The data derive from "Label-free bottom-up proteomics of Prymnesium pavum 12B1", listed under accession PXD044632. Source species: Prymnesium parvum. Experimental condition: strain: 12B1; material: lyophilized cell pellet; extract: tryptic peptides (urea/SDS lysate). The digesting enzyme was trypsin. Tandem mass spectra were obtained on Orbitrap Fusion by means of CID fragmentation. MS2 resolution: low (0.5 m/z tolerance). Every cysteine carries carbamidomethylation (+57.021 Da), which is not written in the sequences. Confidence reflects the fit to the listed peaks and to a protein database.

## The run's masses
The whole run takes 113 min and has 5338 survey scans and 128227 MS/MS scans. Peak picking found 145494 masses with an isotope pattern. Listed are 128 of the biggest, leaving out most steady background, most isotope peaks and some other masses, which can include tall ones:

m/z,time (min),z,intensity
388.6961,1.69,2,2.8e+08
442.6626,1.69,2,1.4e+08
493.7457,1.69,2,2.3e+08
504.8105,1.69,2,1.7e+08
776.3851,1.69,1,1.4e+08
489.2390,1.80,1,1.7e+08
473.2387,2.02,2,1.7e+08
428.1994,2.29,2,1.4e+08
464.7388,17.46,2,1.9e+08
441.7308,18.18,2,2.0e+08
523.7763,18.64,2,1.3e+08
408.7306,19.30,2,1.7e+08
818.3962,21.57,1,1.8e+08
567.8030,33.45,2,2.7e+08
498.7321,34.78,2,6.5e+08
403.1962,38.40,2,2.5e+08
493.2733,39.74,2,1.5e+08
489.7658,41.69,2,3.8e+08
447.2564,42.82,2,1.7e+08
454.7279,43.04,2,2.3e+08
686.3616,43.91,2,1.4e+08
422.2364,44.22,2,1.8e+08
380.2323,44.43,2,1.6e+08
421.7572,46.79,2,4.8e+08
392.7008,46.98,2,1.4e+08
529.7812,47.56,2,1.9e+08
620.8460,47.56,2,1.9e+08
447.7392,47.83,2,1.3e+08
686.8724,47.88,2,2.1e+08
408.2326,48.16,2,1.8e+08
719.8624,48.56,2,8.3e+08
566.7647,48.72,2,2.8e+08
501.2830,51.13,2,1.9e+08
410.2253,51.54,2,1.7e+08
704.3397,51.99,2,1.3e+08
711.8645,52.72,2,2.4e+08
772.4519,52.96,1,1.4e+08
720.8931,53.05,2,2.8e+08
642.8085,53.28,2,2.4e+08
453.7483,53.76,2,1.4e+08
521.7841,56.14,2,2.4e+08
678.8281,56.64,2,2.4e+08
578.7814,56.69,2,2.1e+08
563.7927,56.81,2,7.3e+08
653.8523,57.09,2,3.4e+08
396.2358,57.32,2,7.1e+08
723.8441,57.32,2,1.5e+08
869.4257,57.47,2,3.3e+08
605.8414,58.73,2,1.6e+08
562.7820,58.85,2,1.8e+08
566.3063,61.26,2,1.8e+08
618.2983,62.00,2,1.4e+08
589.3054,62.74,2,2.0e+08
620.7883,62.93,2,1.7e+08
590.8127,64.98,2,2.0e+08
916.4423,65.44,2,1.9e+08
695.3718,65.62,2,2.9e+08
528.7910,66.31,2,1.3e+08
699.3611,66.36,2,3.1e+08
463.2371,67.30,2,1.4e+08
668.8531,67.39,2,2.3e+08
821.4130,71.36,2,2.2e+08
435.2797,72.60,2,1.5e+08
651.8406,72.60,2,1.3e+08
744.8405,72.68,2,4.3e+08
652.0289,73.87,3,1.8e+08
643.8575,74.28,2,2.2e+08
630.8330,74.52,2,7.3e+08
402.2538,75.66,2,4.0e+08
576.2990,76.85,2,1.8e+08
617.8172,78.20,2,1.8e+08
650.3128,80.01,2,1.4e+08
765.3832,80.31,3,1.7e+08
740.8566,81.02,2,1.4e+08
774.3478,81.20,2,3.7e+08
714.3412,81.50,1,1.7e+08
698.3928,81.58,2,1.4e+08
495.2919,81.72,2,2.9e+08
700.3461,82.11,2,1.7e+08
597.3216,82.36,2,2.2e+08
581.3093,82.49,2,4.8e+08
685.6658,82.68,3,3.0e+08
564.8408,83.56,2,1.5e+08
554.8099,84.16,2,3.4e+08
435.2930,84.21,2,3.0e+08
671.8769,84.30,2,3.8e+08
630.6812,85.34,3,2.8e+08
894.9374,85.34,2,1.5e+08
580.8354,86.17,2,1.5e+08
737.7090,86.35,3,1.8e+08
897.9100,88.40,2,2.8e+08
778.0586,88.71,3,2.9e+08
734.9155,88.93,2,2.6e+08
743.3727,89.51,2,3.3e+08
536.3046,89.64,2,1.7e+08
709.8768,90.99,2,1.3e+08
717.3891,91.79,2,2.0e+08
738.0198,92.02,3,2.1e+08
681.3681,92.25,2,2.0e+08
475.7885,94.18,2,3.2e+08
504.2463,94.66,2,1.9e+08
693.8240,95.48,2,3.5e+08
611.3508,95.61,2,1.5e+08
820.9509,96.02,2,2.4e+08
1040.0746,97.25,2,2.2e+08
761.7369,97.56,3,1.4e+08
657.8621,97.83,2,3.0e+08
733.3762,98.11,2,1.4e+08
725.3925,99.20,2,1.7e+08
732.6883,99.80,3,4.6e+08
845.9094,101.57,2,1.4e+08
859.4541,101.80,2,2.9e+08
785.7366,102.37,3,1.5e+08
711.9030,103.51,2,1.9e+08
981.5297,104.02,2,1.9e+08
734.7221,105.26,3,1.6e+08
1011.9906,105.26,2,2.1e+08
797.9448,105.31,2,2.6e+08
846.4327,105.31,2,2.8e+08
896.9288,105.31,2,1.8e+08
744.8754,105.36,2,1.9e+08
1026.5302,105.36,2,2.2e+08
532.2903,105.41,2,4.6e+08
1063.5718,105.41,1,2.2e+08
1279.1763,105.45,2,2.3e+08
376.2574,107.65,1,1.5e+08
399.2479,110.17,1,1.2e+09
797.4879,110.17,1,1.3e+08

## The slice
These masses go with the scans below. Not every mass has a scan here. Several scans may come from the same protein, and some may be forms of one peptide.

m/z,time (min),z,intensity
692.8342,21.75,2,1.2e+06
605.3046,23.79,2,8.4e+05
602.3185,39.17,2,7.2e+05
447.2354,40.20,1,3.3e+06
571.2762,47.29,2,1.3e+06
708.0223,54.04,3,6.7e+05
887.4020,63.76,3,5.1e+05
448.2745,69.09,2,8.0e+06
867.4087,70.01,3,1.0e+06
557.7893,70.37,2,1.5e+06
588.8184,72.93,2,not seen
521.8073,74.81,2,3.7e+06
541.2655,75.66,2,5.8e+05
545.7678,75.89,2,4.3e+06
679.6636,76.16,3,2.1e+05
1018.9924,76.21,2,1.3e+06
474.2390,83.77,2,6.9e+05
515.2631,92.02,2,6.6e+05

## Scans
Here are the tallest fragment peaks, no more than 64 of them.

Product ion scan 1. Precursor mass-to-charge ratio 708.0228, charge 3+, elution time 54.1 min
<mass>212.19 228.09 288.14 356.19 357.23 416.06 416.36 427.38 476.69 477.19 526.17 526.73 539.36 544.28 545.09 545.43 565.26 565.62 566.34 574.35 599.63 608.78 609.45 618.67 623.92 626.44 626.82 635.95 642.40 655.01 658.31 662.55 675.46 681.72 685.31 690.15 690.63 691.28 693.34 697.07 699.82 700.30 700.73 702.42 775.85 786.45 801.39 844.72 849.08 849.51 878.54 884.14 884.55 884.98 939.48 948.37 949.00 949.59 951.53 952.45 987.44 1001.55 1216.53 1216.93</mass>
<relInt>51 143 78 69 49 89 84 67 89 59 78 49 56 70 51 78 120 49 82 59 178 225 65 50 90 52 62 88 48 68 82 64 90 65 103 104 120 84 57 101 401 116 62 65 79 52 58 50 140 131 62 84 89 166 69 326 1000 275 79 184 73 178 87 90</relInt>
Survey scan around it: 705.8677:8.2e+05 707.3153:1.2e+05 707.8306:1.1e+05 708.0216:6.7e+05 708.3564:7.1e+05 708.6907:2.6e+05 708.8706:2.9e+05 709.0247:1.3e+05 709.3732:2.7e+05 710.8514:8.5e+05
Best hit: VQQAFQVQQNPSSDPAHIK
Confidence: probable, 90%
Ions assigned: 228.09 (b2) | 356.19 (b3) | 427.38 (b4) | 476.69 (y9++) | 565.26 (y5) | 574.35 (b5) | 685.31 (b6-NH3) | 801.39 (b7) | 884.14 (y16++) | 948.37 (y17++) | 951.53 (y9)

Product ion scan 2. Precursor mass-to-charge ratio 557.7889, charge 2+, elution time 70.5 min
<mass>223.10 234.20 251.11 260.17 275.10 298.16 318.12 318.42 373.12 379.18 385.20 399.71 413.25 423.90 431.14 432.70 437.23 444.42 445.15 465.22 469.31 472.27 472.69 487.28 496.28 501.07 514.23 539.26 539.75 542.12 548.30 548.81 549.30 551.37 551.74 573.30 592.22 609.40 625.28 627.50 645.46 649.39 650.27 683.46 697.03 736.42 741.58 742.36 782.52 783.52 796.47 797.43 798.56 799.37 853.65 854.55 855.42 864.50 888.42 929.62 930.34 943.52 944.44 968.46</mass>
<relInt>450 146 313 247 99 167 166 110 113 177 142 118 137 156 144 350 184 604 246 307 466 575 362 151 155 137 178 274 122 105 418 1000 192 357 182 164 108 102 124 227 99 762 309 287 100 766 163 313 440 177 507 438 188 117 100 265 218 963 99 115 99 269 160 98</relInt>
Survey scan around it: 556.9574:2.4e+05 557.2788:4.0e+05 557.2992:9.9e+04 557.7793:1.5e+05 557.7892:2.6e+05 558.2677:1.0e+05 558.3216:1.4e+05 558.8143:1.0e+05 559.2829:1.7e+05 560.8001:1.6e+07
Best hit: SYQYEAILK
Confidence: secure, 99%
Ions assigned: 223.10 (a2) | 251.11 (b2) | 260.17 (y2) | 379.18 (b3) | 432.70 (y7++) | 444.42 (y4) | 514.23 (a4 or y8++) | 548.81 (p-H2O++) | 573.30 (y5) | 736.42 (y6) | 742.36 (b6) | 864.50 (y7) | 968.46 (b8)

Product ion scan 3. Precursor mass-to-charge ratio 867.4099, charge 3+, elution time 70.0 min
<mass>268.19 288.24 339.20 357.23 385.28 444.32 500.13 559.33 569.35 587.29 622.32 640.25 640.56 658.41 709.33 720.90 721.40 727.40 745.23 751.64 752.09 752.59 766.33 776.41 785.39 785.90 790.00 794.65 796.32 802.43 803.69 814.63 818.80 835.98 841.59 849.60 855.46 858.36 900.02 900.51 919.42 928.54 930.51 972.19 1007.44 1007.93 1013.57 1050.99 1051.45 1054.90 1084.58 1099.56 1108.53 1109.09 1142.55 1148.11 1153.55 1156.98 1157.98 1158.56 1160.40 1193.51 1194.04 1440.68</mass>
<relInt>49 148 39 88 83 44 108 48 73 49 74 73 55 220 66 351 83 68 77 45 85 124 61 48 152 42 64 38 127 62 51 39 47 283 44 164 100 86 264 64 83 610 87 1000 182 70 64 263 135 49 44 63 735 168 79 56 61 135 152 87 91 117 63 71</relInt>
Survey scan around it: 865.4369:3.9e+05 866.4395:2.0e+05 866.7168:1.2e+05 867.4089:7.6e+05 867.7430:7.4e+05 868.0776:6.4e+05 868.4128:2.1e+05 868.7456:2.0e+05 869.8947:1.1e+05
Best hit: LTAVDSASGGATEPCVTHDASVADIR
Confidence: secure, 99%
Ions assigned: 268.19 (b3-H2O) | 288.24 (y2) | 357.23 (a4) | 385.28 (b4) | 559.33 (a6) | 569.35 (b6-H2O) | 587.29 (b6) | 658.41 (b7) | 709.33 (b15++) | 720.90 (y13++) | 727.40 (b8-H2O) | 776.41 (y14-H2O++) | 785.39 (y14++) | 796.32 (y24+++) | 802.43 (b9) | 835.98 (y15++) | 900.02 (y17++) | 919.42 (y18-H2O++) | 928.54 (y18++) | 930.51 (b11) | 972.19 (y19++) | 1007.44 (y20++) | 1013.57 (b12-H2O) | 1050.99 (y21++) | 1084.58 (y10) | 1108.53 (y22++) | 1142.55 (b13-H2O) | 1148.11 (b24-H2O++) | 1156.98 (b24++) | 1157.98 (y23++) | 1193.51 (y24++) | 1440.68 (y13)

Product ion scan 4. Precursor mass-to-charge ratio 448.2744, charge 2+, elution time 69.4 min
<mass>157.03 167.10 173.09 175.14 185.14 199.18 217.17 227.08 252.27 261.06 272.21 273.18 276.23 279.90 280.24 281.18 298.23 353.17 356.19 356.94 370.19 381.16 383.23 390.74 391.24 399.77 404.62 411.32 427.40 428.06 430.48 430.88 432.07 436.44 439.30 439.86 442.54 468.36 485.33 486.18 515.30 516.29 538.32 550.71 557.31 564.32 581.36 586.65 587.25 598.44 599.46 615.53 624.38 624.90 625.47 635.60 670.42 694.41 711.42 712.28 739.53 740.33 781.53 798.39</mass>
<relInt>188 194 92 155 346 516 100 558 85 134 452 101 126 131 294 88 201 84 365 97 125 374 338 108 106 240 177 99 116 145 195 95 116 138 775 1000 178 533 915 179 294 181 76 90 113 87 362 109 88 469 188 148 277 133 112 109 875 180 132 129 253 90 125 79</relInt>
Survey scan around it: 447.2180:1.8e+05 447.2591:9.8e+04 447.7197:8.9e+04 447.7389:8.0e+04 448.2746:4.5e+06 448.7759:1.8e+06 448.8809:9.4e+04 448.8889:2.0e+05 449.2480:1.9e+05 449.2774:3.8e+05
Best hit: VLPASRPR
Confidence: uncertain, 45%
Runners-up: ASRIPVPR (outside chance, 20%)
Ions assigned (top candidate): 175.14 (y1) | 185.14 (a2) | 272.21 (y2) | 381.16 (b4) | 439.30 (p-H2O++) | 468.36 (b5) | 515.30 (y4) | 624.38 (b6)

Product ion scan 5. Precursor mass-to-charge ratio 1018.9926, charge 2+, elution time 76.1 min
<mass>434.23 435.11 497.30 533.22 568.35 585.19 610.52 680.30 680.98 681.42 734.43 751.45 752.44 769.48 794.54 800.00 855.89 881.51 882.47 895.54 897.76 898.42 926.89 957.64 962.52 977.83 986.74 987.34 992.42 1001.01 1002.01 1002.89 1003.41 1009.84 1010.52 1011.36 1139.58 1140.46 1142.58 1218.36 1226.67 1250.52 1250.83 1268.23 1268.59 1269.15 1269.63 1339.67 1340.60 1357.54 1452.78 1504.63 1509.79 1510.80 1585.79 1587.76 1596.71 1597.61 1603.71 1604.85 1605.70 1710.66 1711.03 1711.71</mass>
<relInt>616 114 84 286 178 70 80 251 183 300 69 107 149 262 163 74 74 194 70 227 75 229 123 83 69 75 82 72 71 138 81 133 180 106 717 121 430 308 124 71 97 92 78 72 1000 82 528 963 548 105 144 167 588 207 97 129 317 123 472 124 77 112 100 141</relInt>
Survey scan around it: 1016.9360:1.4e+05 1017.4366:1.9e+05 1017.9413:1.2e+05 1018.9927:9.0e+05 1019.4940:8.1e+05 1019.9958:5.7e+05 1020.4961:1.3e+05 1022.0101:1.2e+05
Best hit: IAAANSGLAEEDTNFVSTAR
Confidence: secure, 99%
Ions assigned: 434.23 (y4) | 435.11 (y4 iso1) | 533.22 (y5) | 568.35 (b7-NH3) | 585.19 (b7) | 680.30 (y6 or b8-H2O) | 681.42 (b8-NH3) | 751.45 (b9-H2O) | 752.44 (b9-NH3) | 769.48 (b9) | 794.54 (y7) | 855.89 (y16++) | 881.51 (b10-NH3) | 882.47 (b10-NH3 iso1) | 895.54 (y8) | 898.42 (b10) | 926.89 (y18++) | 962.52 (y19++) | 992.42 (y9-H2O) | 1009.84 (p-H2O++) | 1139.58 (y10) | 1140.46 (y10 iso1) | 1142.58 (b12) | 1226.67 (b13-NH3) | 1250.52 (y11-H2O) | 1268.59 (y11) | 1339.67 (y12) | 1340.60 (y12 iso1) | 1357.54 (b14) | 1452.78 (y13) | 1504.63 (b15) | 1509.79 (y14) | 1510.80 (y14 iso1) | 1585.79 (b16-H2O) | 1596.71 (y15) | 1597.61 (y15 iso1) | 1603.71 (b16) | 1604.85 (b16 iso1) | 1710.66 (y16)

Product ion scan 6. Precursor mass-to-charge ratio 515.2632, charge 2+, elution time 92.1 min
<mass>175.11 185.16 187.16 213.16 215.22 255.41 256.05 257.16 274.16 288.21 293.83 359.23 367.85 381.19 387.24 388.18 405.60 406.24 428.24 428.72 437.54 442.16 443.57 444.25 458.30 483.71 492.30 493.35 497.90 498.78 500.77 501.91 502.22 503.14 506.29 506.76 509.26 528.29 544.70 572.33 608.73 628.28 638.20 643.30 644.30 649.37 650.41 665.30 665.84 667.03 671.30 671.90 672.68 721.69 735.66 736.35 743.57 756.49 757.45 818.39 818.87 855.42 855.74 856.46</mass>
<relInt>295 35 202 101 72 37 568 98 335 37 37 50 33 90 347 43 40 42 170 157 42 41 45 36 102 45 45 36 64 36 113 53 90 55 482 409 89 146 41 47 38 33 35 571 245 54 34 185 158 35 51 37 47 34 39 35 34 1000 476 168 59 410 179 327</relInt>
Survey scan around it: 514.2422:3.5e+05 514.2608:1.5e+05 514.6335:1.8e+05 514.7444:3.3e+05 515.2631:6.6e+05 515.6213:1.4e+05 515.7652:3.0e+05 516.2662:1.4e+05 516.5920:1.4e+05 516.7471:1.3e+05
Best hit: SSVLDFSFK
Confidence: secure, 99%
Ions assigned: 175.11 (b2) | 256.05 (b3-H2O) | 274.16 (b3) | 359.23 (a4) | 381.19 (y3) | 387.24 (b4) | 388.18 (b4 iso1) | 428.24 (y7++) | 502.22 (b5) | 506.29 (p-H2O++) | 528.29 (y4) | 643.30 (y5) | 644.30 (y5 iso1) | 649.37 (b6) | 736.35 (b7) | 756.49 (y6) | 757.45 (y6 iso1) | 855.42 (y7)

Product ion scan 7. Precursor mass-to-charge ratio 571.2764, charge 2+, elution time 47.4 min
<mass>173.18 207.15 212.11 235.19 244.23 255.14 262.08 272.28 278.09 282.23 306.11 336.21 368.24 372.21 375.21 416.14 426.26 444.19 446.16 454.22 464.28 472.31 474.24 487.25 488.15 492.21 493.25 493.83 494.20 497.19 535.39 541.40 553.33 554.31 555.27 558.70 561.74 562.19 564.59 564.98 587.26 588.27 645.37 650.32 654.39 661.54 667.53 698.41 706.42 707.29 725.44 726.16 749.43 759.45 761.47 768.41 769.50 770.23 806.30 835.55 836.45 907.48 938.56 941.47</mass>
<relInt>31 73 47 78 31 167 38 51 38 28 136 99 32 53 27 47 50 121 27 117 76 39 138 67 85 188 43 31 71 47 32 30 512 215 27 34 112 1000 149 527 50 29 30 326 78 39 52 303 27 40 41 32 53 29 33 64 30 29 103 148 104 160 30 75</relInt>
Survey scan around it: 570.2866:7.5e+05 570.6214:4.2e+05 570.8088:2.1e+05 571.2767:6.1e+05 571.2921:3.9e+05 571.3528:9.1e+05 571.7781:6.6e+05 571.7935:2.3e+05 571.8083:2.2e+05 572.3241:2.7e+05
Best hit: AYTGVYDPAGK
Confidence: secure, 99%
Ions assigned: 207.15 (a2) | 235.19 (b2) | 336.21 (b3) | 372.21 (y4) | 454.22 (y9++) | 464.28 (a5) | 474.24 (b5-H2O) | 487.25 (y5) | 492.21 (b5) | 493.25 (b5 iso1) | 562.19 (p-H2O++) | 650.32 (y6) | 749.43 (y7) | 806.30 (y8) | 907.48 (y9) | 938.56 (b9)

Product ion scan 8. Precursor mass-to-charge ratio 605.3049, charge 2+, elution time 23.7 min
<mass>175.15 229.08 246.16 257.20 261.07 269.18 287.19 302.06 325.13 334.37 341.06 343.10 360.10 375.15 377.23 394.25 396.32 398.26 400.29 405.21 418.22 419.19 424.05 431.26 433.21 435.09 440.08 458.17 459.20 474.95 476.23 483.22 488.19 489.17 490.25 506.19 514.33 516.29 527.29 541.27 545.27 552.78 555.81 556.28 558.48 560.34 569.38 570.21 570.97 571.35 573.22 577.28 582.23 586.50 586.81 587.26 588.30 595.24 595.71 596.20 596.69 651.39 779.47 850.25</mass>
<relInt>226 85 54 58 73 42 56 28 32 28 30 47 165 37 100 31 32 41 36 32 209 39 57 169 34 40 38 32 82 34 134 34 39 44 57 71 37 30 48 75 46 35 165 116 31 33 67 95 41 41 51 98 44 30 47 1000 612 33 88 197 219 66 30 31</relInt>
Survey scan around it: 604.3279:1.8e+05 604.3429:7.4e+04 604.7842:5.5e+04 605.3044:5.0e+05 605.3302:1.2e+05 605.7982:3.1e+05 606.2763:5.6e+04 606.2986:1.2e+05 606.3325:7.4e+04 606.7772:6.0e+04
Best hit: unidentified

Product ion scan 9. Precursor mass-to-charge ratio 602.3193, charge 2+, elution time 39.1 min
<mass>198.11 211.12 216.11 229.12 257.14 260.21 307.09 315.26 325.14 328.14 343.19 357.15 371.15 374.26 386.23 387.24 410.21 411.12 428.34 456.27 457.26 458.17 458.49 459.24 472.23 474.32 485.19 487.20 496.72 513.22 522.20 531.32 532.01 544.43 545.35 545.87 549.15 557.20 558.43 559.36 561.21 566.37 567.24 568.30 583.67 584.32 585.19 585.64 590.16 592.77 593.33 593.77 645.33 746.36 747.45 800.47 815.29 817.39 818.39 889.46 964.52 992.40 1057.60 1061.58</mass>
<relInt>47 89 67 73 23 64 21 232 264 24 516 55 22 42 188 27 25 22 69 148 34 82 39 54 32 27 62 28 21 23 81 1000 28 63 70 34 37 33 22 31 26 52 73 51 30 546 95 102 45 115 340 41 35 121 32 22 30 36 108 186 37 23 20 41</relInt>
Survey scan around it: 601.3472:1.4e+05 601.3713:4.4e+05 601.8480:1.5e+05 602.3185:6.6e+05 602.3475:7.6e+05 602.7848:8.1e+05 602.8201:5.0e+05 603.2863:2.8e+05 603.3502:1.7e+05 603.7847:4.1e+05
Best hit: AAPFATTSAAPAK
Confidence: secure, 99%
Ions assigned: 315.26 (y3) | 386.23 (y4) | 387.24 (b4) | 457.26 (y5) | 458.17 (b5) | 522.20 (y11-H2O++) | 531.32 (y11++) | 544.43 (y6) | 559.36 (b6) | 593.33 (p-H2O++) | 645.33 (y7) | 746.36 (y8) | 817.39 (y9) | 818.39 (b9) | 889.46 (b10) | 964.52 (y10) | 1057.60 (b12) | 1061.58 (y11)

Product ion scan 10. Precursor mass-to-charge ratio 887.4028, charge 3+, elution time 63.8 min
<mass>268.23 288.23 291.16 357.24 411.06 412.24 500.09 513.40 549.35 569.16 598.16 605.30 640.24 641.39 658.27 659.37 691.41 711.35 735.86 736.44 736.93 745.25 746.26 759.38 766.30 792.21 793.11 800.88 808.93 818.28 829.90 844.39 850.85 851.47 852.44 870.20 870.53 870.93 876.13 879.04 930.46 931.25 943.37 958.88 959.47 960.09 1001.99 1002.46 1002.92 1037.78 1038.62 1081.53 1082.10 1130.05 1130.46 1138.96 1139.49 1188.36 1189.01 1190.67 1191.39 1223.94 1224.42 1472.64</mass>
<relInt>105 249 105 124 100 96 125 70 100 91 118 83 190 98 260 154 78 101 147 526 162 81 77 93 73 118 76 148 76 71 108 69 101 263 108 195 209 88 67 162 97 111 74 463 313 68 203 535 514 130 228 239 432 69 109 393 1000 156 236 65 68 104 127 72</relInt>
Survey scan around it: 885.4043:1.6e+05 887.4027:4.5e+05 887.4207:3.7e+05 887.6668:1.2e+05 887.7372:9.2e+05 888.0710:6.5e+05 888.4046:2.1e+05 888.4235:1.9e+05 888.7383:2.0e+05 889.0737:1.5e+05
Best hit: LTAVDSASGSATEPCVTHDASEADIR
Confidence: probable, 90%
Ions assigned: 268.23 (b3-H2O) | 288.23 (y2) | 357.24 (a4) | 500.09 (b5) | 569.16 (b6-H2O) | 640.24 (b7-H2O) | 641.39 (b7-H2O iso1) | 658.27 (b7) | 735.86 (y13++) | 745.25 (b8) | 759.38 (y22+++) | 850.85 (y15++) | 958.88 (y18++) | 1001.99 (y19++) | 1037.78 (y20++) | 1138.96 (y22++) | 1188.36 (y23++) | 1190.67 (b13) | 1223.94 (y24++)

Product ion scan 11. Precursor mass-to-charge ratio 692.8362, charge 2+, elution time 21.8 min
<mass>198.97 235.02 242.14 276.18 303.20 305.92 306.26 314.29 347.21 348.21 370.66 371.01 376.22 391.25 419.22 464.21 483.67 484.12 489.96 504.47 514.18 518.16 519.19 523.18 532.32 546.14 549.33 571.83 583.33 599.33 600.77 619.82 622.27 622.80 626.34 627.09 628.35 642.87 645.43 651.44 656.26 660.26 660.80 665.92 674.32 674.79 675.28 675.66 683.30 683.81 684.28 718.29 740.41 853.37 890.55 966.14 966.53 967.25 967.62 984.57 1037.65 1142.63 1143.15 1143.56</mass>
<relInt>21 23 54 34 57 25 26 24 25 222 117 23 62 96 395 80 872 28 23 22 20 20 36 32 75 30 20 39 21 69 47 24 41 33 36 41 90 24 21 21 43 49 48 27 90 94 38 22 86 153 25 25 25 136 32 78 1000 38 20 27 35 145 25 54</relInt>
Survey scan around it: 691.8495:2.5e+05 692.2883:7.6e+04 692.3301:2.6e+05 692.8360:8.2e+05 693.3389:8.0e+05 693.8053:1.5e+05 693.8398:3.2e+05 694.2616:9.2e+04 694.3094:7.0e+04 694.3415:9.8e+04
Best hit: unidentified

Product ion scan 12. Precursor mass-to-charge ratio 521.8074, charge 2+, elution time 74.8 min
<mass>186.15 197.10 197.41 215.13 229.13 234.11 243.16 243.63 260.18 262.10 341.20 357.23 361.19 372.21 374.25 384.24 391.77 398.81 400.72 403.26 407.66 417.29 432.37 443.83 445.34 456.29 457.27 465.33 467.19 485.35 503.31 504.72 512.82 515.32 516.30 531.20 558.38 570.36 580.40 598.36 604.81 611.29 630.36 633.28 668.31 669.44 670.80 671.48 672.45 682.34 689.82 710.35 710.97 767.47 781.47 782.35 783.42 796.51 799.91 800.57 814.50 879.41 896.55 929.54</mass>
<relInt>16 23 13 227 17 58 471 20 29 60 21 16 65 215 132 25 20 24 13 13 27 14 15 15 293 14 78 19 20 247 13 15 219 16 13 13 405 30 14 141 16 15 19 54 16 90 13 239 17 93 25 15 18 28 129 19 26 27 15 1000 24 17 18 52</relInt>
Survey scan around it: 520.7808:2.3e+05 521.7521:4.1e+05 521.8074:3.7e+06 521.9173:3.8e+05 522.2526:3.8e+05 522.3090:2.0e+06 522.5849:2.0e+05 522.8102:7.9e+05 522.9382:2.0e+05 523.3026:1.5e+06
Best hit: LEEIIANLK
Confidence: secure, 99%
Ions assigned: 215.13 (a2) | 243.16 (b2) | 260.18 (y2) | 372.21 (b3) | 374.25 (y3) | 445.34 (y4) | 457.27 (a4) | 485.35 (b4) | 512.82 (p-H2O++) | 558.38 (y5) | 570.36 (a5) | 598.36 (b5) | 669.44 (b6) | 671.48 (y6) | 672.45 (y6 iso1) | 783.42 (b7) | 800.57 (y7) | 929.54 (y8)

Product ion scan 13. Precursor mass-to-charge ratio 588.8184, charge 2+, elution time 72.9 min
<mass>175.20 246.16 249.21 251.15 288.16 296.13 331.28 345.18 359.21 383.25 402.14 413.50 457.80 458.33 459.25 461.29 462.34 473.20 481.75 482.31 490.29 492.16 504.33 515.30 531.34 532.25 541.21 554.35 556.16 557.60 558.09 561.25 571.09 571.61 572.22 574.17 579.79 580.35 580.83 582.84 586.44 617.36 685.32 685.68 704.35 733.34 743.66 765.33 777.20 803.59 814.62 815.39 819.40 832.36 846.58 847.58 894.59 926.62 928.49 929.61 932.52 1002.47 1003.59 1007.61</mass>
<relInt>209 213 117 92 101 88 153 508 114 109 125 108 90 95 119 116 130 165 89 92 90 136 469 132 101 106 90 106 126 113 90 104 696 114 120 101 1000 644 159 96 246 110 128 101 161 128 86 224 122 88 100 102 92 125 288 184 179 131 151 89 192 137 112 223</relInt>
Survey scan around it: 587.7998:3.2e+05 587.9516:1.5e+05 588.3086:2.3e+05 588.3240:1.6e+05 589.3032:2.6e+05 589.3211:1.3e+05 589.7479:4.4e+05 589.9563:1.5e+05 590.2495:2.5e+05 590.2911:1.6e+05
Best hit: FTNEVLQGIR
Confidence: secure, 99%
Ions assigned: 175.20 (y1) | 249.21 (b2) | 288.16 (y2) | 345.18 (y3) | 473.20 (y4) | 492.16 (b4) | 515.30 (y9++) | 574.17 (b5-NH3) | 579.79 (p-H2O++) | 586.44 (y5) | 685.32 (y6) | 704.35 (b6) | 815.39 (b7-NH3) | 832.36 (b7) | 928.49 (y8) | 929.61 (y8 iso1) | 1002.47 (b9)

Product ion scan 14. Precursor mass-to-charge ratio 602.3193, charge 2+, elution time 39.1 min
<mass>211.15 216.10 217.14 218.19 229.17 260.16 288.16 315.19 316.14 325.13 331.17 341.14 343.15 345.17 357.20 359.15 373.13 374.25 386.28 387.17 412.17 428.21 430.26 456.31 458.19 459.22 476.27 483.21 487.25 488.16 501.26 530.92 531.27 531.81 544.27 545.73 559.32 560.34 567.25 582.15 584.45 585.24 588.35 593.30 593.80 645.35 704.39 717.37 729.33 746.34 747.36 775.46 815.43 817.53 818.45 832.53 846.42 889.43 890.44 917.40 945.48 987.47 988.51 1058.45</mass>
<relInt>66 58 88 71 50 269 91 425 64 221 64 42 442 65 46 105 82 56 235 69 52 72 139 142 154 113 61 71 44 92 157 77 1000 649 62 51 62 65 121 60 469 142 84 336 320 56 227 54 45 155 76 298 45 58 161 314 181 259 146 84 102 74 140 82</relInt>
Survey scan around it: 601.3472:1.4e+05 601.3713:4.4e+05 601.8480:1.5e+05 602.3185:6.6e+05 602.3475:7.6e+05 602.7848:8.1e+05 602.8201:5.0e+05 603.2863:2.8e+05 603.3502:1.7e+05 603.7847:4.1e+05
Same precursor as scan 9 and at about the same time. Shared peaks include scan 9's b10, y3, y4, y6, y7, y8, y9 and y11++.
Best hit: AAPFATTSAAPAK
Confidence: secure, 99%
Ions assigned: 218.19 (y2) | 315.19 (y3) | 359.15 (a4) | 386.28 (y4) | 387.17 (b4) | 430.26 (a5) | 458.19 (b5) | 531.27 (y11++) | 544.27 (y6) | 559.32 (b6) | 567.25 (y12++) | 593.30 (p-H2O++) | 645.35 (y7) | 746.34 (y8) | 747.36 (b8) | 817.53 (y9) | 818.45 (b9) | 889.43 (b10) | 890.44 (b10 iso1)

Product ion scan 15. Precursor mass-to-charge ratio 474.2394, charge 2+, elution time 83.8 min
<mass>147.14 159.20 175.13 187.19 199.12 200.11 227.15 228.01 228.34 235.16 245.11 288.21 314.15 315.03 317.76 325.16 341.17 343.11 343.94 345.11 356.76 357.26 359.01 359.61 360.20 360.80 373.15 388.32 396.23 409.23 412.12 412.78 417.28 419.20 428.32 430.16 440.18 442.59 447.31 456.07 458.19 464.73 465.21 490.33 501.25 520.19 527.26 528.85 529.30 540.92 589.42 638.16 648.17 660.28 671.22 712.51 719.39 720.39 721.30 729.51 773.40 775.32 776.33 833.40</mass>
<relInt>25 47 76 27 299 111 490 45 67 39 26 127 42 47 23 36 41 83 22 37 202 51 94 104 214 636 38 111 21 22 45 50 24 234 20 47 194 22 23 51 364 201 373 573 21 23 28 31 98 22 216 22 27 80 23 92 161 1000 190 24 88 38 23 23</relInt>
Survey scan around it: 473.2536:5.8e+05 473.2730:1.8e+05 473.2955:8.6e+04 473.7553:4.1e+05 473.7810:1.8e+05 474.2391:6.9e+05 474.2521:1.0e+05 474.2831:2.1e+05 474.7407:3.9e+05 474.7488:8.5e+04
Best hit: GDWVAMIR
Confidence: secure, 99%
Ions assigned: 159.20 (imm. W) | 175.13 (y1) | 288.21 (y2) | 341.17 (b3-H2O) | 359.01 (b3) | 388.32 (y6++) | 419.20 (y3) | 440.18 (b4-H2O) | 458.19 (b4) | 465.21 (p-H2O++) | 490.33 (y4) | 501.25 (a5) | 529.30 (b5) | 589.42 (y5) | 660.28 (b6) | 773.40 (b7)

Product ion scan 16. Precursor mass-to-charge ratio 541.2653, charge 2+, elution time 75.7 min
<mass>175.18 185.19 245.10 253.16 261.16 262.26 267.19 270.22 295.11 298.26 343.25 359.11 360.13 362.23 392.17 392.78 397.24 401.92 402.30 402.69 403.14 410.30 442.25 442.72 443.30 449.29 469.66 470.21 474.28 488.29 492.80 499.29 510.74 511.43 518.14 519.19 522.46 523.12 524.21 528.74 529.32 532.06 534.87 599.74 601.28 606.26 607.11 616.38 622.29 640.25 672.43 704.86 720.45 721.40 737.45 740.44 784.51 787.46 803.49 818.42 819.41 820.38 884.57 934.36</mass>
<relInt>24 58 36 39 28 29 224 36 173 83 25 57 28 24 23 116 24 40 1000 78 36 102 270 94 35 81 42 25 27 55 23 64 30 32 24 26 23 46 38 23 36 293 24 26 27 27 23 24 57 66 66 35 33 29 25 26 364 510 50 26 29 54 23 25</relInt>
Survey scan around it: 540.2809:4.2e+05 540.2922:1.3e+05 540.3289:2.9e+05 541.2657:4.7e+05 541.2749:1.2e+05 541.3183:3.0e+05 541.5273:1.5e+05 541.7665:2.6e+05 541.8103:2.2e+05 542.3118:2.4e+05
Best hit: FFDETPLGR
Confidence: secure, 99%
Ions assigned: 175.18 (y1) | 267.19 (a2) | 295.11 (b2) | 392.17 (b3-H2O) | 410.30 (b3) | 442.25 (y4) | 532.06 (p-H2O++) | 622.29 (b5-H2O) | 640.25 (b5) | 672.43 (y6) | 737.45 (b6) | 787.46 (y7)

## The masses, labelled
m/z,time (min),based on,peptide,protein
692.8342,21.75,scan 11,unknown,-
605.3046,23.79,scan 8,unknown,-
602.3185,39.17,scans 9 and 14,AAPFATTSAAPAK,ATP-dependent transporter ycf16 (A0AB34JFG9)
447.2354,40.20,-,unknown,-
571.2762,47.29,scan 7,AYTGVYDPAGK,Sulfotransferase domain-containing protein (A0AB34IUD0)
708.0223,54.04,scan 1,VQQAFQVQQNPSSDPAHIK,Importin N-terminal domain-containing protein (A0AB34IZ60)
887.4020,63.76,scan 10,LTAVDSASGSATEPCVTHDASEADIR,Sulfotransferase domain-containing protein (A0AB34IUD0)
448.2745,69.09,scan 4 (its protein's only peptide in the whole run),VLPASRPR (only a guess),"Cilia- and flagella-associated protein 157 (A0AB34IR81), if the peptide is right (rests on one peptide)"
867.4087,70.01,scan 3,LTAVDSASGGATEPCVTHDASVADIR,a variant or close relative of Sulfotransferase domain-containing protein (A0AB34IUD0)
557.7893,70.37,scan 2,SYQYEAILK,Eukaryotic translation initiation factor 3 subunit L (A0AB34K781)
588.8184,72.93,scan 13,FTNEVLQGIR,ATP-dependent transporter ycf16 (A0AB34JFG9)
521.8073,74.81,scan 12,LEEIIANLK,Eukaryotic translation initiation factor 3 subunit L (A0AB34K781)
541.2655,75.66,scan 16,FFDETPLGR,ATP-dependent transporter ycf16 (A0AB34JFG9)
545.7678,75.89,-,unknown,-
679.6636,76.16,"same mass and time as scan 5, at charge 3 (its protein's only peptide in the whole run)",IAAANSGLAEEDTNFVSTAR,Major facilitator superfamily (MFS) profile domain-containing protein (A0AB34KAH5) (rests on one peptide)
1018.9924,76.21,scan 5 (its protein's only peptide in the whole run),IAAANSGLAEEDTNFVSTAR,Major facilitator superfamily (MFS) profile domain-containing protein (A0AB34KAH5) (rests on one peptide)
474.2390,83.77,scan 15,GDWVAMIR,Sulfotransferase domain-containing protein (A0AB34IUD0)
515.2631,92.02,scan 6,SSVLDFSFK,Importin N-terminal domain-containing protein (A0AB34IZ60)

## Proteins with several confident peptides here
- Scans 1 and 6: 2 peptides of Importin N-terminal domain-containing protein (AB1Y20_004729, A0AB34IZ60). These scans cover residues 4-22 and 223-231 of its 963 residues.
- Scans 2 and 12: 2 peptides of Eukaryotic translation initiation factor 3 subunit L (AB1Y20_000897, A0AB34K781). These scans cover residues 331-339 and 530-538 of its 538 residues.
- Scans 3, 7, 10 and 15: 4 peptides of Sulfotransferase domain-containing protein (AB1Y20_008806, A0AB34IUD0) or of its close relatives.
- Scans 9, 13, 14 and 16: 3 peptides of ATP-dependent transporter ycf16 (AB1Y20_022880, A0AB34JFG9). These scans cover residues 528-537, 705-717 and 1121-1129 of its 1601 residues.